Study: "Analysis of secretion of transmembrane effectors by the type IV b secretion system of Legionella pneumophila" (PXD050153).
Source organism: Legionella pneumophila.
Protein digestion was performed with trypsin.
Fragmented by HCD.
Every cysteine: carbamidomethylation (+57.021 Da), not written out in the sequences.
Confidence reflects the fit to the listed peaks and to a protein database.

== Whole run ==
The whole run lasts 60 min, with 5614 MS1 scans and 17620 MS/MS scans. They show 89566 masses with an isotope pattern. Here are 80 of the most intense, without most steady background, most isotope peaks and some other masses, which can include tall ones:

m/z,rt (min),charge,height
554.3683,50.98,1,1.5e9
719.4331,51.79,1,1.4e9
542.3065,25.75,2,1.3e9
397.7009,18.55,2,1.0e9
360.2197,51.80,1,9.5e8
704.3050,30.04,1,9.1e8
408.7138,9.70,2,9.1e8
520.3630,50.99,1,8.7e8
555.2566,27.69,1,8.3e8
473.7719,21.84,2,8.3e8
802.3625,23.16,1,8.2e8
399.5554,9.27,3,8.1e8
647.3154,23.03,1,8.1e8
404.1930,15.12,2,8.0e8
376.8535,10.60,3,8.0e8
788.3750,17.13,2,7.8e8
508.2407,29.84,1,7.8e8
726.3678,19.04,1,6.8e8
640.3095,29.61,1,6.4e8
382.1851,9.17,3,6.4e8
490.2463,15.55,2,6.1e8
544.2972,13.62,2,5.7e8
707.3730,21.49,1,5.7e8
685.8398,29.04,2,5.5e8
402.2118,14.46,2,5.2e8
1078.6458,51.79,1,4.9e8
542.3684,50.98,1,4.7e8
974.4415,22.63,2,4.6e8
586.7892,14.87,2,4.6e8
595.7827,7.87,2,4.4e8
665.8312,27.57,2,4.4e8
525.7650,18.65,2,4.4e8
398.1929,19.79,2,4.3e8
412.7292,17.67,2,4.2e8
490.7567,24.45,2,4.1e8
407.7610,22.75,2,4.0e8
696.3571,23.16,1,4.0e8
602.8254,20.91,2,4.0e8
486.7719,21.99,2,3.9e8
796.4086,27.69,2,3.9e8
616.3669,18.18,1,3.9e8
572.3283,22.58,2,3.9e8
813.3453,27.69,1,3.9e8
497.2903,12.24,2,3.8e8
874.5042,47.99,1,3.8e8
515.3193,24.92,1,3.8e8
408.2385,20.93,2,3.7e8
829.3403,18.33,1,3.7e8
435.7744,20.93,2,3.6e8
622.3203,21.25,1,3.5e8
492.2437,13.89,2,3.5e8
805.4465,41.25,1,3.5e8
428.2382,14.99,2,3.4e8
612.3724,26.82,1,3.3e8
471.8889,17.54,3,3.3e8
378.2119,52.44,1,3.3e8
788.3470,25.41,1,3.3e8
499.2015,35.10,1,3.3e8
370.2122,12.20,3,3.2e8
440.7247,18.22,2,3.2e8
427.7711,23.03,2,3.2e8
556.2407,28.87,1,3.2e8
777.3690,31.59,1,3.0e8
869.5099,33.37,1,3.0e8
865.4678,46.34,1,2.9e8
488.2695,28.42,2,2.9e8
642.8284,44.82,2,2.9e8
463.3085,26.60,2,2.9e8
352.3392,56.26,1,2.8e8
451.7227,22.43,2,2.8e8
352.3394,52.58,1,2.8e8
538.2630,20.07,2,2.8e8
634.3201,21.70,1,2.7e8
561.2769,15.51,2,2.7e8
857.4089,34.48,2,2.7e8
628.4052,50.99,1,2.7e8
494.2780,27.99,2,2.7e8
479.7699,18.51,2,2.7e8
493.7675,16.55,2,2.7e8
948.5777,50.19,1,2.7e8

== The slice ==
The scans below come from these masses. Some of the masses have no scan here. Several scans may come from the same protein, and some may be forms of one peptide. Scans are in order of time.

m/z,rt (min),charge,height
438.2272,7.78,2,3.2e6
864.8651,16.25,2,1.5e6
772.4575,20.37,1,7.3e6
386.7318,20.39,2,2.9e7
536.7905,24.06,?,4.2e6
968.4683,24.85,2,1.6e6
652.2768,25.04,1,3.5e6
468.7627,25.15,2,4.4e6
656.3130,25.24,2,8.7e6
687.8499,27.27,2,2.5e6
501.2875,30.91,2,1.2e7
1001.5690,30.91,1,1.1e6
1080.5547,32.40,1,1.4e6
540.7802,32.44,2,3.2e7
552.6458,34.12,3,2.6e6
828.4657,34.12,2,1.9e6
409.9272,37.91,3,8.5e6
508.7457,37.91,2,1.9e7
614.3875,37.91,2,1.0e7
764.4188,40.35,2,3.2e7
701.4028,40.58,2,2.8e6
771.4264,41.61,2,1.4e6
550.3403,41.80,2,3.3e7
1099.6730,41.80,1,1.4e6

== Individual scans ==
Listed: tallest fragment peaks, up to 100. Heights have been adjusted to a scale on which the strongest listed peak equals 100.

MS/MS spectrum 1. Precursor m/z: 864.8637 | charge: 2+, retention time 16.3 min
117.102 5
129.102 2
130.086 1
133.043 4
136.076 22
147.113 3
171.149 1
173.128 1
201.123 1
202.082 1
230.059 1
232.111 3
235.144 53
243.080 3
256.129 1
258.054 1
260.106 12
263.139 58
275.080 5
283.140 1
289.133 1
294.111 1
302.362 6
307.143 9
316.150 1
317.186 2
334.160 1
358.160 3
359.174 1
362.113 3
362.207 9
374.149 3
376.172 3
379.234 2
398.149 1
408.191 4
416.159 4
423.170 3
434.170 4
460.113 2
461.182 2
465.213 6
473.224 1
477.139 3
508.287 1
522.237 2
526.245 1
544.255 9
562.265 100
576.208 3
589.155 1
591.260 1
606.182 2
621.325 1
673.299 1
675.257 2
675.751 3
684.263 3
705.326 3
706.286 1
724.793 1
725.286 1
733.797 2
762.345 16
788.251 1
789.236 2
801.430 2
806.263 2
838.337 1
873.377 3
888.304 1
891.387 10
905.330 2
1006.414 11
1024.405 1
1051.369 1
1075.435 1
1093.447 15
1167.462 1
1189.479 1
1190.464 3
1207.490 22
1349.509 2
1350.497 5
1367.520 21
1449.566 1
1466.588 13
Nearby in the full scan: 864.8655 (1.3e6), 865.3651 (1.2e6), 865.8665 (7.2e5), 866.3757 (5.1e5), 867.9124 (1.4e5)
Likeliest peptide: YVVCNSDEGE(+14.02)PGTCK [good]
Peak labels: y1-H2O at 129.102, y1-NH3 at 130.086, Imm-C(cam) at 133.043, Imm-Y at 136.076, y1 at 147.113, internal-NS at 202.082, internal-VC-CO at 232.111, a2 at 235.144, internal-PGT at 256.129, internal-VC at 260.106, b2 at 263.139, internal-CN at 275.080, y2-H2O at 289.133, y2 at 307.143, internal-VVC at 359.174, internal-CNS at 362.113, b3 at 362.207, internal-VCN at 374.149, y3 at 408.191, internal-PGTC at 416.159, internal-VCNS at 461.182, y4 at 465.213, internal-CNSD at 477.139, b4 at 522.237, y5-H2O at 544.255, y5 at 562.265, y12-H2O^2 at 675.257, y12-NH3^2 at 675.751, y12^2 at 684.263, y6 at 705.326, b6-NH3 at 706.286, y13-H2O^2 at 724.793, y13-NH3^2 at 725.286, y13^2 at 733.797, y7 at 762.345, b7 at 838.337, y8-H2O at 873.377, y8 at 891.387, y9 at 1006.414, b9 at 1024.405, y10-H2O at 1075.435, y10 at 1093.447, b10 at 1167.462, y11-H2O at 1189.479, y11-NH3 at 1190.464, y11 at 1207.490, y12-H2O at 1349.509, y12-NH3 at 1350.497, y12 at 1367.520, y13-NH3 at 1449.566, y13 at 1466.588

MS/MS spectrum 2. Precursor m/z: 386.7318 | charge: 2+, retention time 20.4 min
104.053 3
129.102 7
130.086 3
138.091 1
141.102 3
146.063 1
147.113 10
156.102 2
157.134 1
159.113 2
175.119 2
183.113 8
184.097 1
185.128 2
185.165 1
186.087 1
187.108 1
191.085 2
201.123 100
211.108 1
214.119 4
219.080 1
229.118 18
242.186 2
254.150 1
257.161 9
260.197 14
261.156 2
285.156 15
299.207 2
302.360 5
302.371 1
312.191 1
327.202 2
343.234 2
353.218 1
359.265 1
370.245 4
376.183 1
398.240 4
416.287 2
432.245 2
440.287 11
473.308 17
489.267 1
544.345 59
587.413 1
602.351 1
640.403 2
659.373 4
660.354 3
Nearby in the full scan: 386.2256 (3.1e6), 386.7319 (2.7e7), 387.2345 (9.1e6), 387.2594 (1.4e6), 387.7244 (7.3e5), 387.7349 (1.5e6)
Likeliest peptide: DLAGGVIK [firm]
Peak labels: y1-H2O at 129.102, y1-NH3 at 130.086, y1 at 147.113, internal-LA-CO at 157.134, internal-LA at 185.128, internal-AGG at 186.087, a2 at 201.123, b2-H2O at 211.108, internal-GGV at 214.119, b2 at 229.118, y2-H2O at 242.186, y2 at 260.197, internal-AGGV at 285.156, internal-GGVI at 327.202, y3 at 359.265, y4 at 416.287, y5 at 473.308, y6 at 544.345, y7-NH3 at 640.403

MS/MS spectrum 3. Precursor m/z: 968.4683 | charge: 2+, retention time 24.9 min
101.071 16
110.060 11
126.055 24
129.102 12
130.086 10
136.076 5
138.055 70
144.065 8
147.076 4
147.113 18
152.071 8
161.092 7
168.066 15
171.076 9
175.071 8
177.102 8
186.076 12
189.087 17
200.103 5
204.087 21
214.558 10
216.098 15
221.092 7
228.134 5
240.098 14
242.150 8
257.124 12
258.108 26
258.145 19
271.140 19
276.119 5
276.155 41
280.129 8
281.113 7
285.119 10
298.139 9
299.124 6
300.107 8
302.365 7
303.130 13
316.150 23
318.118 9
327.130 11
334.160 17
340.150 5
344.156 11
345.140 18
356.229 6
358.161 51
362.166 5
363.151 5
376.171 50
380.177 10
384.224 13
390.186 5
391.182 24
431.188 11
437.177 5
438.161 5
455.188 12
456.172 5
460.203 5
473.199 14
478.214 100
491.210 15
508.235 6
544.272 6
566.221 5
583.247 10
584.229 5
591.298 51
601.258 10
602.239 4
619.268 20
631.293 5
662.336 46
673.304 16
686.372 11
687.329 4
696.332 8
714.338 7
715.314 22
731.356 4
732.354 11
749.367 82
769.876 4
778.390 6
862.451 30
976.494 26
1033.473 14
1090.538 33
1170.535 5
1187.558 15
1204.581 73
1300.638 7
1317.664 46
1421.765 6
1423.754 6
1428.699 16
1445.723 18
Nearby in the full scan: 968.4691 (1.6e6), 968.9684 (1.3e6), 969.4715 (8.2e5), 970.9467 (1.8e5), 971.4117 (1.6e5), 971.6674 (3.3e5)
Likeliest peptide: STSSQQLNNNLSALSDEK [firm]
Peak labels: Imm-Q at 101.071, y1-H2O at 129.102, y1-NH3 at 130.086, internal-SS-CO at 147.076, y1 at 147.113, a2 at 161.092, b2-H2O at 171.076, internal-SS at 175.071, b2 at 189.087, internal-SQ at 216.098, internal-LN at 228.134, internal-QL at 242.150, internal-QQ at 257.124, b3-H2O at 258.108, y2-H2O at 258.145, b3 at 276.119, y2 at 276.155, internal-SSQ-H2O at 285.119, internal-LSD-H2O at 298.139, internal-SSQ at 303.130, internal-LSD at 316.150, internal-SQQ at 344.156, b4-H2O at 345.140, b4 at 363.151, y3 at 391.182, internal-SSQQ at 431.188, y4-H2O at 460.203, b5-H2O at 473.199, y4 at 478.214, b5 at 491.210, y5 at 591.298, b6-H2O at 601.258, b6-NH3 at 602.239, b6 at 619.268, y6 at 662.336, b7-H2O at 714.338, y7-H2O at 731.356, b7 at 732.354, y7 at 749.367, y14-H2O^2 at 778.390, y8 at 862.451, y9 at 976.494, y10 at 1090.538, b11-NH3 at 1170.535, b11 at 1187.558, y11 at 1204.581, y12-NH3 at 1300.638, y12 at 1317.664, y13-NH3 at 1428.699, y13 at 1445.723

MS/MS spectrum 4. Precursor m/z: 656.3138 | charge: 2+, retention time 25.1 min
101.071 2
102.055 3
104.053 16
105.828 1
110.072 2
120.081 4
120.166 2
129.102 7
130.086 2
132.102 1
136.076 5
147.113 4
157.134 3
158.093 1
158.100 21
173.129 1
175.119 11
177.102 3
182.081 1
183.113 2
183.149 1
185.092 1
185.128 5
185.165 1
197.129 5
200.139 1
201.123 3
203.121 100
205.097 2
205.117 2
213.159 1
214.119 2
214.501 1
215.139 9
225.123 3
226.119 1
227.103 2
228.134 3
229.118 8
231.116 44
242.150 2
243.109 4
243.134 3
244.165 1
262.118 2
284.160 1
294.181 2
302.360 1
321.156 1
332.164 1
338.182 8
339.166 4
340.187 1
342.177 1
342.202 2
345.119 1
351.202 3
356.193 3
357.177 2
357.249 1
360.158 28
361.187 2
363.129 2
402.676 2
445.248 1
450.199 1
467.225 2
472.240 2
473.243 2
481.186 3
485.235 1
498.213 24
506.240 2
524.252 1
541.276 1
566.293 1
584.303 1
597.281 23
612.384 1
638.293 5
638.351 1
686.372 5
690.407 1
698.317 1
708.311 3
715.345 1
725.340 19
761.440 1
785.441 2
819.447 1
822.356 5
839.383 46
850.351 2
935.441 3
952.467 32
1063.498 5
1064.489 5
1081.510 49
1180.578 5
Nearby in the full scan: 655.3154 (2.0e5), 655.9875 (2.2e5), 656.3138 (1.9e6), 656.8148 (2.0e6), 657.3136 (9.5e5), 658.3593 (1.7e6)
Likeliest peptide: MVELNQVCYR [firm]
Peak labels: Imm-Q at 101.071, Imm-E at 102.055, Imm-M at 104.053, Imm-Y at 136.076, y1-NH3 at 158.093, y1 at 175.119, internal-LN-CO at 200.139, internal-VE-CO at 201.123, a2 at 203.121, internal-EL-CO at 215.139, internal-EL-H2O at 225.123, internal-LN at 228.134, internal-VE at 229.118, b2 at 231.116, internal-NQ at 243.109, internal-EL at 243.134, y2-NH3 at 321.156, a3 at 332.164, y2 at 338.182, internal-ELN-H2O at 339.166, internal-NQV at 342.177, internal-VEL at 342.202, internal-LNQ at 356.193, internal-ELN at 357.177, b3 at 360.158, a4 at 445.248, b4 at 473.243, y3-NH3 at 481.186, internal-ELNQ at 485.235, y3 at 498.213, y4 at 597.281, b6-NH3 at 698.317, y5-NH3 at 708.311, b6 at 715.345, y5 at 725.340, y6-NH3 at 822.356, y6 at 839.383, y7-NH3 at 935.441, y7 at 952.467, y8-H2O at 1063.498, y8-NH3 at 1064.489, y8 at 1081.510, y9 at 1180.578

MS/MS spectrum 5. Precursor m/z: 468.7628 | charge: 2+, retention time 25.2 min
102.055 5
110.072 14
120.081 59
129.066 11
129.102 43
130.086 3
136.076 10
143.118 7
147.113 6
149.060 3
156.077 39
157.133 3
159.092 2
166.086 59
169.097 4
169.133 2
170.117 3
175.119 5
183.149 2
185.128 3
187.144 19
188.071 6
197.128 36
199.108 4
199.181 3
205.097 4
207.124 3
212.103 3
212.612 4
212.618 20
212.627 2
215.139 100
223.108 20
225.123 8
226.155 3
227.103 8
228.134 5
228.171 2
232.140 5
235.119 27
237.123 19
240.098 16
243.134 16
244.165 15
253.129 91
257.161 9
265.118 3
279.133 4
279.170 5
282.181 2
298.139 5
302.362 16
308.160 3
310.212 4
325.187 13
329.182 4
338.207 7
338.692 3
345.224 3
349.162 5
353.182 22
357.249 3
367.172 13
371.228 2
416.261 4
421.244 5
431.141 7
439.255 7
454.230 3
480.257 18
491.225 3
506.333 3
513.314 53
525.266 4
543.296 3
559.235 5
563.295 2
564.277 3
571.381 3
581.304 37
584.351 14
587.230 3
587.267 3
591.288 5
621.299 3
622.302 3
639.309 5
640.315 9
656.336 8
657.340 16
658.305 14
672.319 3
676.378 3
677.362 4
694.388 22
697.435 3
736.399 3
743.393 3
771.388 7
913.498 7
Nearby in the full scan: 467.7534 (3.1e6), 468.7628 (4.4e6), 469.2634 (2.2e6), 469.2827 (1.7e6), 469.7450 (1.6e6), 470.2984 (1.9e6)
Likeliest peptide: EILTLNPH [firm]
Peak labels: a1 at 102.055, Imm-H at 110.072, y1 at 156.077, a2 at 215.139, b2-H2O at 225.123, y2-H2O at 235.119, b2 at 243.134, y2 at 253.129, internal-LNP at 325.187, internal-TLN at 329.182, b3-H2O at 338.207, y6-H2O^2 at 338.692, y3-H2O at 349.162, y3 at 367.172, b4-H2O at 439.255, y4 at 480.257, y5-H2O at 563.295, y5-NH3 at 564.277, y5 at 581.304, y6-H2O at 676.378, y6-NH3 at 677.362, y6 at 694.388

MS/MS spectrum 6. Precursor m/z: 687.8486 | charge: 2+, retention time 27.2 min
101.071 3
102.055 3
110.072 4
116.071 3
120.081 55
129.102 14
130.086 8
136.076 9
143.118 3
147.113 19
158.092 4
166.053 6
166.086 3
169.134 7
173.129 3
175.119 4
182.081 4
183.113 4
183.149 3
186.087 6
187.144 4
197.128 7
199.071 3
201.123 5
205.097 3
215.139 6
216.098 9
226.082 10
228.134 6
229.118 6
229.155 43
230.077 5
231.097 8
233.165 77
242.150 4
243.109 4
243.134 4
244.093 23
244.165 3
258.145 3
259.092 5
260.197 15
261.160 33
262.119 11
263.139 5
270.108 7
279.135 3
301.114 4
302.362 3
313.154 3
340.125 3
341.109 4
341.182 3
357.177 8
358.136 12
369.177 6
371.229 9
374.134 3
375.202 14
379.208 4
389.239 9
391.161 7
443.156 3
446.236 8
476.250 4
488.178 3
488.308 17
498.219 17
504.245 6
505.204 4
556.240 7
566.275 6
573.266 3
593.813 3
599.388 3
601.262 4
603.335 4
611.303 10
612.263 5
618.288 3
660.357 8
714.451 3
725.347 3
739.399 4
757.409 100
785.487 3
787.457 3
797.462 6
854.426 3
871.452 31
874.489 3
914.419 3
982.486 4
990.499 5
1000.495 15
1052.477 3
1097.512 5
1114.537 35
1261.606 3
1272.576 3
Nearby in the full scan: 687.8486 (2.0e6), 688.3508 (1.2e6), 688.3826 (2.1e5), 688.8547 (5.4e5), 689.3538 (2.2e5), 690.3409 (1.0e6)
Likeliest peptide: LFNENPGDVEIK [firm]
Peak labels: Imm-E at 102.055, Imm-F at 120.081, y1-H2O at 129.102, y1-NH3 at 130.086, y1 at 147.113, internal-VE-CO at 201.123, internal-EI-CO at 215.139, internal-NE-CO at 216.098, internal-NE-H2O at 226.082, internal-VE at 229.118, a2 at 233.165, internal-EI at 243.134, internal-NE at 244.093, y2 at 260.197, b2 at 261.160, internal-FN at 262.119, internal-PGD at 270.108, internal-NEN-H2O at 340.125, internal-NEN at 358.136, internal-PGDV at 369.177, y3-H2O at 371.229, b3 at 375.202, y7^2 at 379.208, y3 at 389.239, internal-FNE at 391.161, a4 at 476.250, y4 at 488.308, internal-PGDVE at 498.219, b4 at 504.245, internal-FNEN at 505.204, b5-NH3 at 601.262, y5 at 603.335, internal-PGDVEI at 611.303, b5 at 618.288, y6 at 660.357, y7-H2O at 739.399, y7 at 757.409, y8-NH3 at 854.426, y8 at 871.452, y9-H2O at 982.486, y9 at 1000.495, y10-NH3 at 1097.512, y10 at 1114.537, y11 at 1261.606

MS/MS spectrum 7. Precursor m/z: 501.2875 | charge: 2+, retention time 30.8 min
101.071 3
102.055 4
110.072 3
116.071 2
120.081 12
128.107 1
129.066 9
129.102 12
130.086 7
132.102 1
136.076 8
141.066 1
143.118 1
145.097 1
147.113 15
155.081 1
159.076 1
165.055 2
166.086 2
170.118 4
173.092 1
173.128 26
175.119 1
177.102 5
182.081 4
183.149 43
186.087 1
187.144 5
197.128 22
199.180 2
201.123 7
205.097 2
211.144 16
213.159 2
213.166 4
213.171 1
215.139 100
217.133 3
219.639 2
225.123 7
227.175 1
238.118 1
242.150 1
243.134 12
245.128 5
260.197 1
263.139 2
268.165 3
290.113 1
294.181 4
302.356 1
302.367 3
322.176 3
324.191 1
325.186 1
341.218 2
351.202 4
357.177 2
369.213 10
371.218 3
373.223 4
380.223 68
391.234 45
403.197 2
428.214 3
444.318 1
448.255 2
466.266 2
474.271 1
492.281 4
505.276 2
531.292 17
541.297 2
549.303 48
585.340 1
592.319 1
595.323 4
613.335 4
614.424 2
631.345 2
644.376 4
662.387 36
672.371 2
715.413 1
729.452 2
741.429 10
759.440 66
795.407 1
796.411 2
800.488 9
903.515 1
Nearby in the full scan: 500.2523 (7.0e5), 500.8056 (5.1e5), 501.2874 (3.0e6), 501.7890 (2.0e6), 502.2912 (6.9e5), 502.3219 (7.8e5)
Likeliest peptide: EIPLGTPFK [firm]
Peak labels: a1 at 102.055, Imm-F at 120.081, y1-H2O at 129.102, y1-NH3 at 130.086, internal-GT-H2O at 141.066, y1 at 147.113, internal-GT at 159.076, internal-IP-CO at 183.149, internal-IP at 211.144, a2 at 215.139, internal-PF-CO at 217.133, b2-H2O at 225.123, b2 at 243.134, internal-PF at 245.128, internal-PLG at 268.165, y2 at 294.181, b3-H2O at 322.176, internal-PLGT at 369.213, y7-H2O^2 at 371.218, y3-H2O at 373.223, y7^2 at 380.223, y3 at 391.234, internal-GTPF at 403.197, internal-PLGTP at 466.266, y4-H2O at 474.271, y4 at 492.281, y5-H2O at 531.292, y5 at 549.303, internal-PLGTPF at 613.335, y6-H2O at 644.376, y6 at 662.387, y7-H2O at 741.429, y7 at 759.440

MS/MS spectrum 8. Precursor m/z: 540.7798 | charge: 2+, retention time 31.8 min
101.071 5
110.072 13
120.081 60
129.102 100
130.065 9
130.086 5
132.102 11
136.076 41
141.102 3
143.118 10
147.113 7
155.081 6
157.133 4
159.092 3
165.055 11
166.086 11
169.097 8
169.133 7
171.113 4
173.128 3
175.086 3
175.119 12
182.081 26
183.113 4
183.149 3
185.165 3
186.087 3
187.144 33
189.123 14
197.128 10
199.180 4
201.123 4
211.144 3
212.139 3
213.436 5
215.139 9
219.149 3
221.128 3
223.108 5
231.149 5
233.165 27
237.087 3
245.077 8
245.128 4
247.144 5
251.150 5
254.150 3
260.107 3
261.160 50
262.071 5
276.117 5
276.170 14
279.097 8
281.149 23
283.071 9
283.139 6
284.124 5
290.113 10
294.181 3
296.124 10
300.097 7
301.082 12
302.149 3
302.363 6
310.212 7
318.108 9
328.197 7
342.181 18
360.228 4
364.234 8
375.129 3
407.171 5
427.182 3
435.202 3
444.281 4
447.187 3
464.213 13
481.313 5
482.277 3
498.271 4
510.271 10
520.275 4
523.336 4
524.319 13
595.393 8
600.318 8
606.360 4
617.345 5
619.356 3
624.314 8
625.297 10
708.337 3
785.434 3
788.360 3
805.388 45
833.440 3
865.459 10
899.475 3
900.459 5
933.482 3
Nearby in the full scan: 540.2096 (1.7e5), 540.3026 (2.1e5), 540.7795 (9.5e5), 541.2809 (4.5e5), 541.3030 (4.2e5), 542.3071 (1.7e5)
Likeliest peptide: FKPPFPANY [firm]
Peak labels: Imm-F at 120.081, Imm-Y at 136.076, y1 at 182.081, b2 at 276.170, y2-NH3 at 279.097, internal-PAN at 283.139, y2 at 296.124, internal-PPF at 342.181, y4-NH3 at 447.187, y4 at 464.213, internal-PPFPA at 510.271, b5-NH3 at 600.318, b5 at 617.345, internal-PPFPAN at 624.314, y6 at 708.337, b7 at 785.434, y7-NH3 at 788.360, y7 at 805.388, b8 at 899.475, y8 at 933.482

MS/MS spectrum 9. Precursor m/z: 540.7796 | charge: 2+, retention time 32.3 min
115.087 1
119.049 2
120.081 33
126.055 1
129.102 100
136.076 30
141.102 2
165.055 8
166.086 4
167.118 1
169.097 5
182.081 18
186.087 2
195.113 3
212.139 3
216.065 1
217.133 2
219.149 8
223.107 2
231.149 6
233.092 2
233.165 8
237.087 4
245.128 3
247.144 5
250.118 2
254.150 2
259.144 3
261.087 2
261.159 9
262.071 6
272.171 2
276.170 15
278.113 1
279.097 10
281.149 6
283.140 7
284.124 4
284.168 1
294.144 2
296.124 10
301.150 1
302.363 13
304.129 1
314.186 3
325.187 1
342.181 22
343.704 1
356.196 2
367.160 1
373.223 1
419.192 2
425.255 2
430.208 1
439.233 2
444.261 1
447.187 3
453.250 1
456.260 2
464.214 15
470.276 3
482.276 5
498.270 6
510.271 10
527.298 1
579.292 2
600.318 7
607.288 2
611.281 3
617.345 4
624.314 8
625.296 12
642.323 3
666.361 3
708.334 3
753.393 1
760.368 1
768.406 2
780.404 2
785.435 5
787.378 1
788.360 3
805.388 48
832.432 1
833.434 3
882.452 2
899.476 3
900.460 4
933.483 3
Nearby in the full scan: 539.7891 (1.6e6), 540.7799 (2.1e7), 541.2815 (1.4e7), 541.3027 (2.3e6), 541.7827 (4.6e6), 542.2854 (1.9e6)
The same precursor as scan 8. The peaks in common include that scan's b7, b8, y1, y2, y4, y6, y7 and y8.
Likeliest peptide: FKPPFPANY [firm]
Peak labels: Imm-F at 120.081, Imm-Y at 136.076, internal-PA-CO at 141.102, internal-PP-CO at 167.118, internal-PA at 169.097, y1 at 182.081, internal-AN at 186.087, internal-PP at 195.113, internal-PF-CO at 217.133, internal-PF at 245.128, b2-NH3 at 259.144, b2 at 276.170, y2-H2O at 278.113, y2-NH3 at 279.097, internal-PAN at 283.140, y2 at 296.124, internal-PPF at 342.181, b3-NH3 at 356.196, y3 at 367.160, b3 at 373.223, internal-FPAN at 430.208, internal-PPFP at 439.233, y4-NH3 at 447.187, b4-NH3 at 453.250, y4 at 464.214, b4 at 470.276, internal-PPFPA at 510.271, b5-NH3 at 600.318, y5 at 611.281, b5 at 617.345, internal-PPFPAN at 624.314, y6 at 708.334, b7-NH3 at 768.406, b7 at 785.435, y7-NH3 at 788.360, y7 at 805.388, b8-NH3 at 882.452, b8 at 899.476, y8 at 933.483

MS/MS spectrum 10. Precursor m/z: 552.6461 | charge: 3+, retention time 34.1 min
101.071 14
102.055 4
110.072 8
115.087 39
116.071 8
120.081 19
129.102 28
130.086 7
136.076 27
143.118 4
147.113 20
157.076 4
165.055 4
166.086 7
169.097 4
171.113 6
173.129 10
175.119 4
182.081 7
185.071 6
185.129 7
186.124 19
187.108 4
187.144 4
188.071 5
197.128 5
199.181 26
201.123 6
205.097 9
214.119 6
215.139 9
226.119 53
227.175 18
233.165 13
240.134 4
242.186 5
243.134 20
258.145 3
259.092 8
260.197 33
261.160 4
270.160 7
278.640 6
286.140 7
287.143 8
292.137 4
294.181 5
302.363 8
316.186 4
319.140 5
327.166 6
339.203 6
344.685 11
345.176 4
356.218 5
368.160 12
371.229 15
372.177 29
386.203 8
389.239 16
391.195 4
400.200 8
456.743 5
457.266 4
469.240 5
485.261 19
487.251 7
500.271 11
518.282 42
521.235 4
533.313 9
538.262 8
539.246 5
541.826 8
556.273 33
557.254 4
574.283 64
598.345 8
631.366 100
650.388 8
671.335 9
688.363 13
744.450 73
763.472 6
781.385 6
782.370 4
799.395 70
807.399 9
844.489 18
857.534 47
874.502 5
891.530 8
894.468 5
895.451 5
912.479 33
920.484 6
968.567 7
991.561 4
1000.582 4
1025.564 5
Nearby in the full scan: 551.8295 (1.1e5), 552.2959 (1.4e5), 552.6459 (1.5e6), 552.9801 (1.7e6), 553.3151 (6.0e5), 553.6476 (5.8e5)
Likeliest peptide: KEQTSPQLIIEELK [firm]
Peak labels: Imm-Q at 101.071, Imm-E at 102.055, y1-H2O at 129.102, y1-NH3 at 130.086, y1 at 147.113, internal-LI-CO at 199.181, internal-IE-CO at 215.139, internal-PQ at 226.119, internal-LI at 227.175, b2-H2O at 240.134, y2-H2O at 242.186, internal-IE at 243.134, b2 at 258.145, internal-EE at 259.092, y2 at 260.197, b5-H2O^2 at 278.640, internal-TSP at 286.140, y5^2 at 316.186, b6-H2O^2 at 327.166, internal-PQL at 339.203, internal-IIE at 356.218, y3-H2O at 371.229, internal-IEE at 372.177, b3 at 386.203, y3 at 389.239, b7-H2O^2 at 391.195, b7^2 at 400.200, b8^2 at 456.743, b4-H2O at 469.240, internal-IIEE at 485.261, b4 at 487.251, y4-H2O at 500.271, y4 at 518.282, y9-NH3^2 at 533.313, y9^2 at 541.826, b5-H2O at 556.273, b5-NH3 at 557.254, b5 at 574.283, y5 at 631.366, b6 at 671.335, y6 at 744.450, b7-H2O at 781.385, b7-NH3 at 782.370, b7 at 799.395, y7 at 857.534, b8-H2O at 894.468, b8-NH3 at 895.451, b8 at 912.479, y8-NH3 at 968.567, b9 at 1025.564

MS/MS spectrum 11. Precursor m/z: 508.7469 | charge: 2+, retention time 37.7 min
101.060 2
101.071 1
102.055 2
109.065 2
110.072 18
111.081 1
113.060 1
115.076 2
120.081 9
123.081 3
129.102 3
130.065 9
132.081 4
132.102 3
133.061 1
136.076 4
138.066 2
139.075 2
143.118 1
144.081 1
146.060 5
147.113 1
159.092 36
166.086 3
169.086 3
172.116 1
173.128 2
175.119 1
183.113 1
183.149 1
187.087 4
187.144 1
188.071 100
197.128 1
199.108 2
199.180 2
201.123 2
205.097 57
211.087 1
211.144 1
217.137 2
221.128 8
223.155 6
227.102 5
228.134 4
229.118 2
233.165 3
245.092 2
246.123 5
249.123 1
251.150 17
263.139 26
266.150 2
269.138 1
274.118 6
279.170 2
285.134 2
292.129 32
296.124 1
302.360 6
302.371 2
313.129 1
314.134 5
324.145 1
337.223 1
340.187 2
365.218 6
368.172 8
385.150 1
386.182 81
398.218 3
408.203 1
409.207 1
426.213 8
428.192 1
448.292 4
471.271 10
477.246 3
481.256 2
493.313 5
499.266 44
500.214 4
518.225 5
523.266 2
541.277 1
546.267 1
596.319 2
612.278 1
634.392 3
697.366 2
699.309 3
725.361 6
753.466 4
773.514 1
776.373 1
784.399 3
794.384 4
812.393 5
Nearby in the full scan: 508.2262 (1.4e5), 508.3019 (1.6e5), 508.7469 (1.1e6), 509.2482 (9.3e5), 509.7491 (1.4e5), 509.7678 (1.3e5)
Likeliest peptide: TFHLPESW [firm]
Peak labels: Imm-E at 102.055, Imm-H at 110.072, Imm-F at 120.081, Imm-W at 159.092, internal-LP-CO at 183.149, y1-H2O at 187.087, internal-PE-CO at 199.108, y1 at 205.097, internal-LP at 211.144, a2 at 221.128, internal-HL-CO at 223.155, internal-PE at 227.102, b2 at 249.123, internal-HL at 251.150, y2-H2O at 274.118, internal-FH at 285.134, y2 at 292.129, internal-PES-H2O at 296.124, internal-PES at 314.134, internal-LPE at 340.187, b3-H2O at 368.172, b3 at 386.182, internal-FHL at 398.218, a4 at 471.271, internal-HLPE at 477.246, b4-H2O at 481.256, b4 at 499.266, y4-H2O at 500.214, y4 at 518.225, b5 at 596.319, a6 at 697.366, b6 at 725.361, a7 at 784.399, b7-H2O at 794.384, b7 at 812.393

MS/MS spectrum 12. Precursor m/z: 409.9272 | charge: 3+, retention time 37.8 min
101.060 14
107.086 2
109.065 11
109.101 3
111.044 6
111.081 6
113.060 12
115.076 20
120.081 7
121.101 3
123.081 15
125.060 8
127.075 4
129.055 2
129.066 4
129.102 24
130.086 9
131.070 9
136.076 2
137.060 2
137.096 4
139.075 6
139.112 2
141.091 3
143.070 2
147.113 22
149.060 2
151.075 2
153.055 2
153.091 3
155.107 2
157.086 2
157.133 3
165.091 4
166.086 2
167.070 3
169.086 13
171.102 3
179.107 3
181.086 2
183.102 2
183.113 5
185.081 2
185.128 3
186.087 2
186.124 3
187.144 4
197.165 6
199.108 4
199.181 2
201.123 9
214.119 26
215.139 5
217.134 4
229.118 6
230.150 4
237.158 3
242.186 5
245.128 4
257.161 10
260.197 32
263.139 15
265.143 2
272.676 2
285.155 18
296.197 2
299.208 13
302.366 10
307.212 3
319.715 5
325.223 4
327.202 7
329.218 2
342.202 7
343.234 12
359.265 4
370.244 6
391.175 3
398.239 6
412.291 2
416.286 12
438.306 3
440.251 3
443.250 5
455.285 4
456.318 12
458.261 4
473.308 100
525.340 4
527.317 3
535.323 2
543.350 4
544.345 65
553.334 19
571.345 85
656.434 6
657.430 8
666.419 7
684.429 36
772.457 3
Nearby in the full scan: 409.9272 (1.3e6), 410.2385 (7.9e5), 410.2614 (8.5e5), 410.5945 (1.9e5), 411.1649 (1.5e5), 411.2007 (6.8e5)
Relative to scan 2, this peptide measures about 455.31 Da heavier. The peaks in common include that scan's y1, y2, y3, y4, y5 and y6. Moved by the same mass: that scan's b2 to 684.429 (b6 here).
Likeliest peptide: KTLLDLAGGVIK [firm]
Peak labels: internal-AG at 129.066, y1-H2O at 129.102, y1-NH3 at 130.086, y1 at 147.113, internal-LA-CO at 157.133, internal-LA at 185.128, internal-AGG at 186.087, internal-TL-CO at 187.144, internal-LD-CO at 201.123, internal-GGV at 214.119, internal-TL at 215.139, internal-LD at 229.118, b2 at 230.150, y5^2 at 237.158, y2-H2O at 242.186, y2 at 260.197, y6^2 at 272.676, internal-AGGV at 285.155, b3-H2O at 325.223, internal-GGVI at 327.202, y7^2 at 329.218, internal-LLD at 342.202, b3 at 343.234, y3 at 359.265, y4 at 416.286, b4-H2O at 438.306, internal-TLLD at 443.250, internal-LLDL at 455.285, b4 at 456.318, y5 at 473.308, y6-NH3 at 527.317, a5 at 543.350, y6 at 544.345, b5-H2O at 553.334, b5 at 571.345, a6 at 656.434, y7 at 657.430, b6-H2O at 666.419, b6 at 684.429, y8 at 772.457

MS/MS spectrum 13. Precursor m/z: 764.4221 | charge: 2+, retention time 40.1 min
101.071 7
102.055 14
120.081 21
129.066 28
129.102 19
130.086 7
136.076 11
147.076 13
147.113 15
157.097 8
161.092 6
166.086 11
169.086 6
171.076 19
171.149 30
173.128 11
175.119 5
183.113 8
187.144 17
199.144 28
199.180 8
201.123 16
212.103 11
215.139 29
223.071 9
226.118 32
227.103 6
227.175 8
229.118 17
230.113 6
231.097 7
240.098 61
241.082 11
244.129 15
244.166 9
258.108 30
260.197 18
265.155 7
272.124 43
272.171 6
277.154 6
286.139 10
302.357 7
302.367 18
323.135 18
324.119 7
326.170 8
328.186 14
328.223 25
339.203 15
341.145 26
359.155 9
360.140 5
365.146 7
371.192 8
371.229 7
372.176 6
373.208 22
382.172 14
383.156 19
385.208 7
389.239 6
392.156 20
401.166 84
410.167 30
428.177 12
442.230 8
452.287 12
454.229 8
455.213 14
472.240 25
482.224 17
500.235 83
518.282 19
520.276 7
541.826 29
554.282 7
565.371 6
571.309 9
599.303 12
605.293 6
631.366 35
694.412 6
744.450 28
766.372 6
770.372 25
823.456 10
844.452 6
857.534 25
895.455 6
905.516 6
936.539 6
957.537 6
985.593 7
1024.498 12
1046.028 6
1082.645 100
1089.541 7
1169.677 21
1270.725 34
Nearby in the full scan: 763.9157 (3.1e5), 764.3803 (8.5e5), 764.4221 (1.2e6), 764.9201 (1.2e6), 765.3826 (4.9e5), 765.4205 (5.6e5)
Against scan 10, the neutral mass is about 128.09 Da lighter. Shared peaks include scan 10's y1, y2, y3, y4, y5, y6, y7 and y9^2. Shifted by that mass: that scan's b3 to 258.108 (b2 here), b4 to 359.155 (b3 here).
Likeliest peptide: EQTSPQLIIEELK [good]
Peak labels: Imm-Q at 101.071, a1 at 102.055, y1-H2O at 129.102, y1-NH3 at 130.086, y1 at 147.113, a2 at 230.113, b2-H2O at 240.098, b2-NH3 at 241.082, b2 at 258.108, y2 at 260.197, internal-TSP at 286.139, internal-PQL at 339.203, b3-H2O at 341.145, b3 at 359.155, y3-H2O at 371.229, internal-IEE at 372.176, y3 at 389.239, b4-H2O at 428.177, internal-PQLI at 452.287, y4 at 518.282, y9^2 at 541.826, internal-PQLII at 565.371, y5 at 631.366, internal-PQLIIE at 694.412, y6 at 744.450, b7-H2O at 766.372, y7 at 857.534, y8 at 985.593, y9 at 1082.645, y10 at 1169.677, y11 at 1270.725

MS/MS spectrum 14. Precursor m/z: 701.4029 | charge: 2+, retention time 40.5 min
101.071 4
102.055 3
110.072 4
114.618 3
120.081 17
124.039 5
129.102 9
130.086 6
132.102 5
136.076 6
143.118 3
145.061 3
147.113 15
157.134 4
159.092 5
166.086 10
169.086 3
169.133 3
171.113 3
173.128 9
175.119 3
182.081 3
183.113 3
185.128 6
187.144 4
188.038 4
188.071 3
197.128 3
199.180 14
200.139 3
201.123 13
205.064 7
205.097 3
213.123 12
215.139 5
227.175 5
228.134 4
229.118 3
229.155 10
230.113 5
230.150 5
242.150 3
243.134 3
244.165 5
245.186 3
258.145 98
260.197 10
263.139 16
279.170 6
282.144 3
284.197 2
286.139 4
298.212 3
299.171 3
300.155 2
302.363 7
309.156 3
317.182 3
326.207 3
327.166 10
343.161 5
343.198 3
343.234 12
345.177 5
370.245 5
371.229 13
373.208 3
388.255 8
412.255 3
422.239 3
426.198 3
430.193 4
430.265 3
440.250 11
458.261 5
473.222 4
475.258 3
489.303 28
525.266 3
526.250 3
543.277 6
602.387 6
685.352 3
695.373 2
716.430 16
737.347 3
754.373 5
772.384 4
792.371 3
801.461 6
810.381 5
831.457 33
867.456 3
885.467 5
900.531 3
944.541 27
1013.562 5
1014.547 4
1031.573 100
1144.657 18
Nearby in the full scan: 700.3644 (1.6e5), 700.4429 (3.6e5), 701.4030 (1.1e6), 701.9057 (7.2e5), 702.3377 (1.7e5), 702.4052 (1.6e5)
Likeliest peptide: SGLISLDNITQIK [firm]
Peak labels: Imm-Q at 101.071, y1-H2O at 129.102, y1-NH3 at 130.086, internal-GL-CO at 143.118, b2 at 145.061, y1 at 147.113, internal-GL at 171.113, internal-IS-CO at 173.128, internal-IS-H2O at 183.113, internal-IT-CO at 187.144, internal-IT-H2O at 197.128, internal-LI-CO at 199.180, internal-NI-CO at 200.139, internal-IS at 201.123, internal-IT at 215.139, internal-LI at 227.175, internal-NI at 228.134, internal-LD at 229.118, internal-TQ at 230.113, a3 at 230.150, internal-QI at 242.150, b3 at 258.145, y2 at 260.197, internal-GLI at 284.197, internal-LDN at 343.161, internal-ITQ at 343.198, a4 at 343.234, y3-H2O at 370.245, b4 at 371.229, y3 at 388.255, internal-SLDN at 430.193, a5 at 430.265, b5-H2O at 440.250, b5 at 458.261, y4 at 489.303, y5 at 602.387, y6 at 716.430, y7 at 831.457, y8 at 944.541, y9-H2O at 1013.562, b10 at 1014.547, y9 at 1031.573, y10 at 1144.657

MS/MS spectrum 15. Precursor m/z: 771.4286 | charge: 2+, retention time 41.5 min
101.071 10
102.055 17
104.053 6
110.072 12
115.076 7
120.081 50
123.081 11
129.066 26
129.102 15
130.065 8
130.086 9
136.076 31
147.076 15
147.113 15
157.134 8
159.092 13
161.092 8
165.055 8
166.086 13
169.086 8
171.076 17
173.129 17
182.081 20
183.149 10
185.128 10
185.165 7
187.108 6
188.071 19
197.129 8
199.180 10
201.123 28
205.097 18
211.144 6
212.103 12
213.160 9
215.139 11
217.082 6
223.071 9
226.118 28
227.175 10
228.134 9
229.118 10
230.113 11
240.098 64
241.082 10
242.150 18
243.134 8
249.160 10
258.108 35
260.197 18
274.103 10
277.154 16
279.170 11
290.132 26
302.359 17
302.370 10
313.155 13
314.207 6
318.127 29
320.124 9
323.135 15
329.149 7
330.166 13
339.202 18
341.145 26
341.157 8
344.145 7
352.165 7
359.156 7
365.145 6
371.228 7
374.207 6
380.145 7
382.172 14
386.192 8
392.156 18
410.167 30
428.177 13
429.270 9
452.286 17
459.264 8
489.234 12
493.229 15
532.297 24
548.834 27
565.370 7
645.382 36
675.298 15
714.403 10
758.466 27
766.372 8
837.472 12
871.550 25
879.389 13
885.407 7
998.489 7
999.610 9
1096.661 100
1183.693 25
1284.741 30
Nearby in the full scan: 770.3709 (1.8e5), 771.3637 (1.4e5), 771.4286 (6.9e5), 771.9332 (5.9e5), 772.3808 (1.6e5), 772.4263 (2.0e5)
Compared with scan 13, this peptide measures about 14.01 Da heavier. Recurring here: that scan's b2, b3, y1 and y2. Moved by the same mass: that scan's y4 to 532.297, y5 to 645.382, y6 to 758.466, y7 to 871.550, y8 to 999.610.
Likeliest peptide: EQTSPQLIIE(+14.02)ELK [fair]; alternatively EQTSPQLIIEE(+14.02)LK [speculative]
Too few site-determining ions to place the modification firmly.
Peak labels, taking the likeliest candidate: Imm-Q at 101.071, a1 at 102.055, y1-H2O at 129.102, y1-NH3 at 130.086, y1 at 147.113, a2 at 230.113, b2-H2O at 240.098, b2-NH3 at 241.082, b2 at 258.108, y2 at 260.197, internal-PQL at 339.202, b3-H2O at 341.145, b3 at 359.156, y3-H2O at 371.228, internal-IE(+14.02)E at 386.192, b4-H2O at 428.177, internal-PQLI at 452.286, y4 at 532.297, y9^2 at 548.834, internal-PQLII at 565.370, y5 at 645.382, y6 at 758.466, b7-H2O at 766.372, y7 at 871.550, y8 at 999.610, y9 at 1096.661, y10 at 1183.693, y11 at 1284.741

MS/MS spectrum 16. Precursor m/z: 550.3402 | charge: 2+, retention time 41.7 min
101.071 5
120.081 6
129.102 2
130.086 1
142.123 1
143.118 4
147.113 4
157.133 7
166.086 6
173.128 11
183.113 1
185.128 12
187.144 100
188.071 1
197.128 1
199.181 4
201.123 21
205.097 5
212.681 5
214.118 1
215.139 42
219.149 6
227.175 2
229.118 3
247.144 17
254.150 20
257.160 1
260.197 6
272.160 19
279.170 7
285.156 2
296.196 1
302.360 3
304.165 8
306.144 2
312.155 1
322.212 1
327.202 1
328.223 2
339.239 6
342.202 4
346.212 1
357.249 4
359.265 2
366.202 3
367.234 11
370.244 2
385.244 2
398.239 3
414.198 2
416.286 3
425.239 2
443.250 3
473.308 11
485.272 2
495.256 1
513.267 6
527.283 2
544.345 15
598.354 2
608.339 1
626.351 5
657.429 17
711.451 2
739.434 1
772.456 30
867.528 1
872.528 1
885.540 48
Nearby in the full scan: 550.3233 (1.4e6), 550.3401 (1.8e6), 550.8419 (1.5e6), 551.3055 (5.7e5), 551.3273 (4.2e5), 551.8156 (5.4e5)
Against scan 12, this peptide measures about 128.09 Da lighter. The peaks in common include that scan's y1, y2, y3, y4, y5, y6, y7 and y8. Shifted by that mass: scan 12's b3 to 215.139 (b2 here), b4 to 328.223 (b3 here), b5 to 443.250 (b4 here).
Likeliest peptide: TLLDLAGGVIK [firm]
Peak labels: y1-H2O at 129.102, y1-NH3 at 130.086, y1 at 147.113, internal-LA-CO at 157.133, internal-LA at 185.128, a2 at 187.144, b2-H2O at 197.128, internal-LL-CO at 199.181, internal-LD-CO at 201.123, internal-GGV at 214.118, b2 at 215.139, internal-LL at 227.175, internal-LD at 229.118, y2 at 260.197, internal-AGGV at 285.156, internal-GGVI at 327.202, b3 at 328.223, internal-LLD at 342.202, y3 at 359.265, y4 at 416.286, b4-H2O at 425.239, b4 at 443.250, y5 at 473.308, y6 at 544.345, y7 at 657.429, y8 at 772.456, y9-H2O at 867.528, y9 at 885.540

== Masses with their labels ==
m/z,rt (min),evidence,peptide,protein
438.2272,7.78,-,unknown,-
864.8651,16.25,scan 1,YVVCNSDEGE(+14.02)PGTCK,nuoF
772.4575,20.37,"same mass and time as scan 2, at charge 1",DLAGGVIK,nuoF
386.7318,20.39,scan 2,DLAGGVIK,nuoF
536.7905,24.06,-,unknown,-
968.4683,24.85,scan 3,STSSQQLNNNLSALSDEK,Efflux transporter outer membrane subunit (A0AAN5PG54)
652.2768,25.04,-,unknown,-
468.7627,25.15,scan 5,EILTLNPH,nuoF
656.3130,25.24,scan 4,MVELNQVCYR,nuoF
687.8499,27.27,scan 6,LFNENPGDVEIK,Efflux transporter outer membrane subunit (A0AAN5PG54)
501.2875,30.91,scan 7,EIPLGTPFK,nuoF
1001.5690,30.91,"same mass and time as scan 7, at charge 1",EIPLGTPFK,nuoF
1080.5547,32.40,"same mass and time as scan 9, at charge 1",FKPPFPANY,nuoF
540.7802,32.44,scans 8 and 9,FKPPFPANY,nuoF
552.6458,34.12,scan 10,KEQTSPQLIIEELK,nuoF
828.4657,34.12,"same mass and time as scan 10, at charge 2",KEQTSPQLIIEELK,nuoF
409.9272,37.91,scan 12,KTLLDLAGGVIK,nuoF
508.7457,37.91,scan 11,TFHLPESW,nuoF
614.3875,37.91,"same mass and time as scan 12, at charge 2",KTLLDLAGGVIK,nuoF
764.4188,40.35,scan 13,EQTSPQLIIEELK,nuoF
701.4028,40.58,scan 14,SGLISLDNITQIK,Efflux transporter outer membrane subunit (A0AAN5PG54)
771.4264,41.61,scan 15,EQTSPQLIIE(+14.02)ELK (site uncertain),nuoF
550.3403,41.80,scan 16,TLLDLAGGVIK,nuoF
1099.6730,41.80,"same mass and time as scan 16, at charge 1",TLLDLAGGVIK,nuoF

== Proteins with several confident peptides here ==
- Scans 1, 2, 4, 5, 7, 8, 9, 10, 11, 12, 13, 15 and 16: 11 peptides of NADH-quinone oxidoreductase subunit F (nuoF, A0AAN5PGK9). These scans cover residues 4-21, 40-53, 83-97, 100-107, 196-204 and 260-279 of its 428 residues.
- Scans 3, 6 and 14: 3 peptides of Efflux transporter outer membrane subunit (JBJ86_06695, A0AAN5PG54). These scans cover residues 201-213, 240-251 and 372-389 of its 448 residues.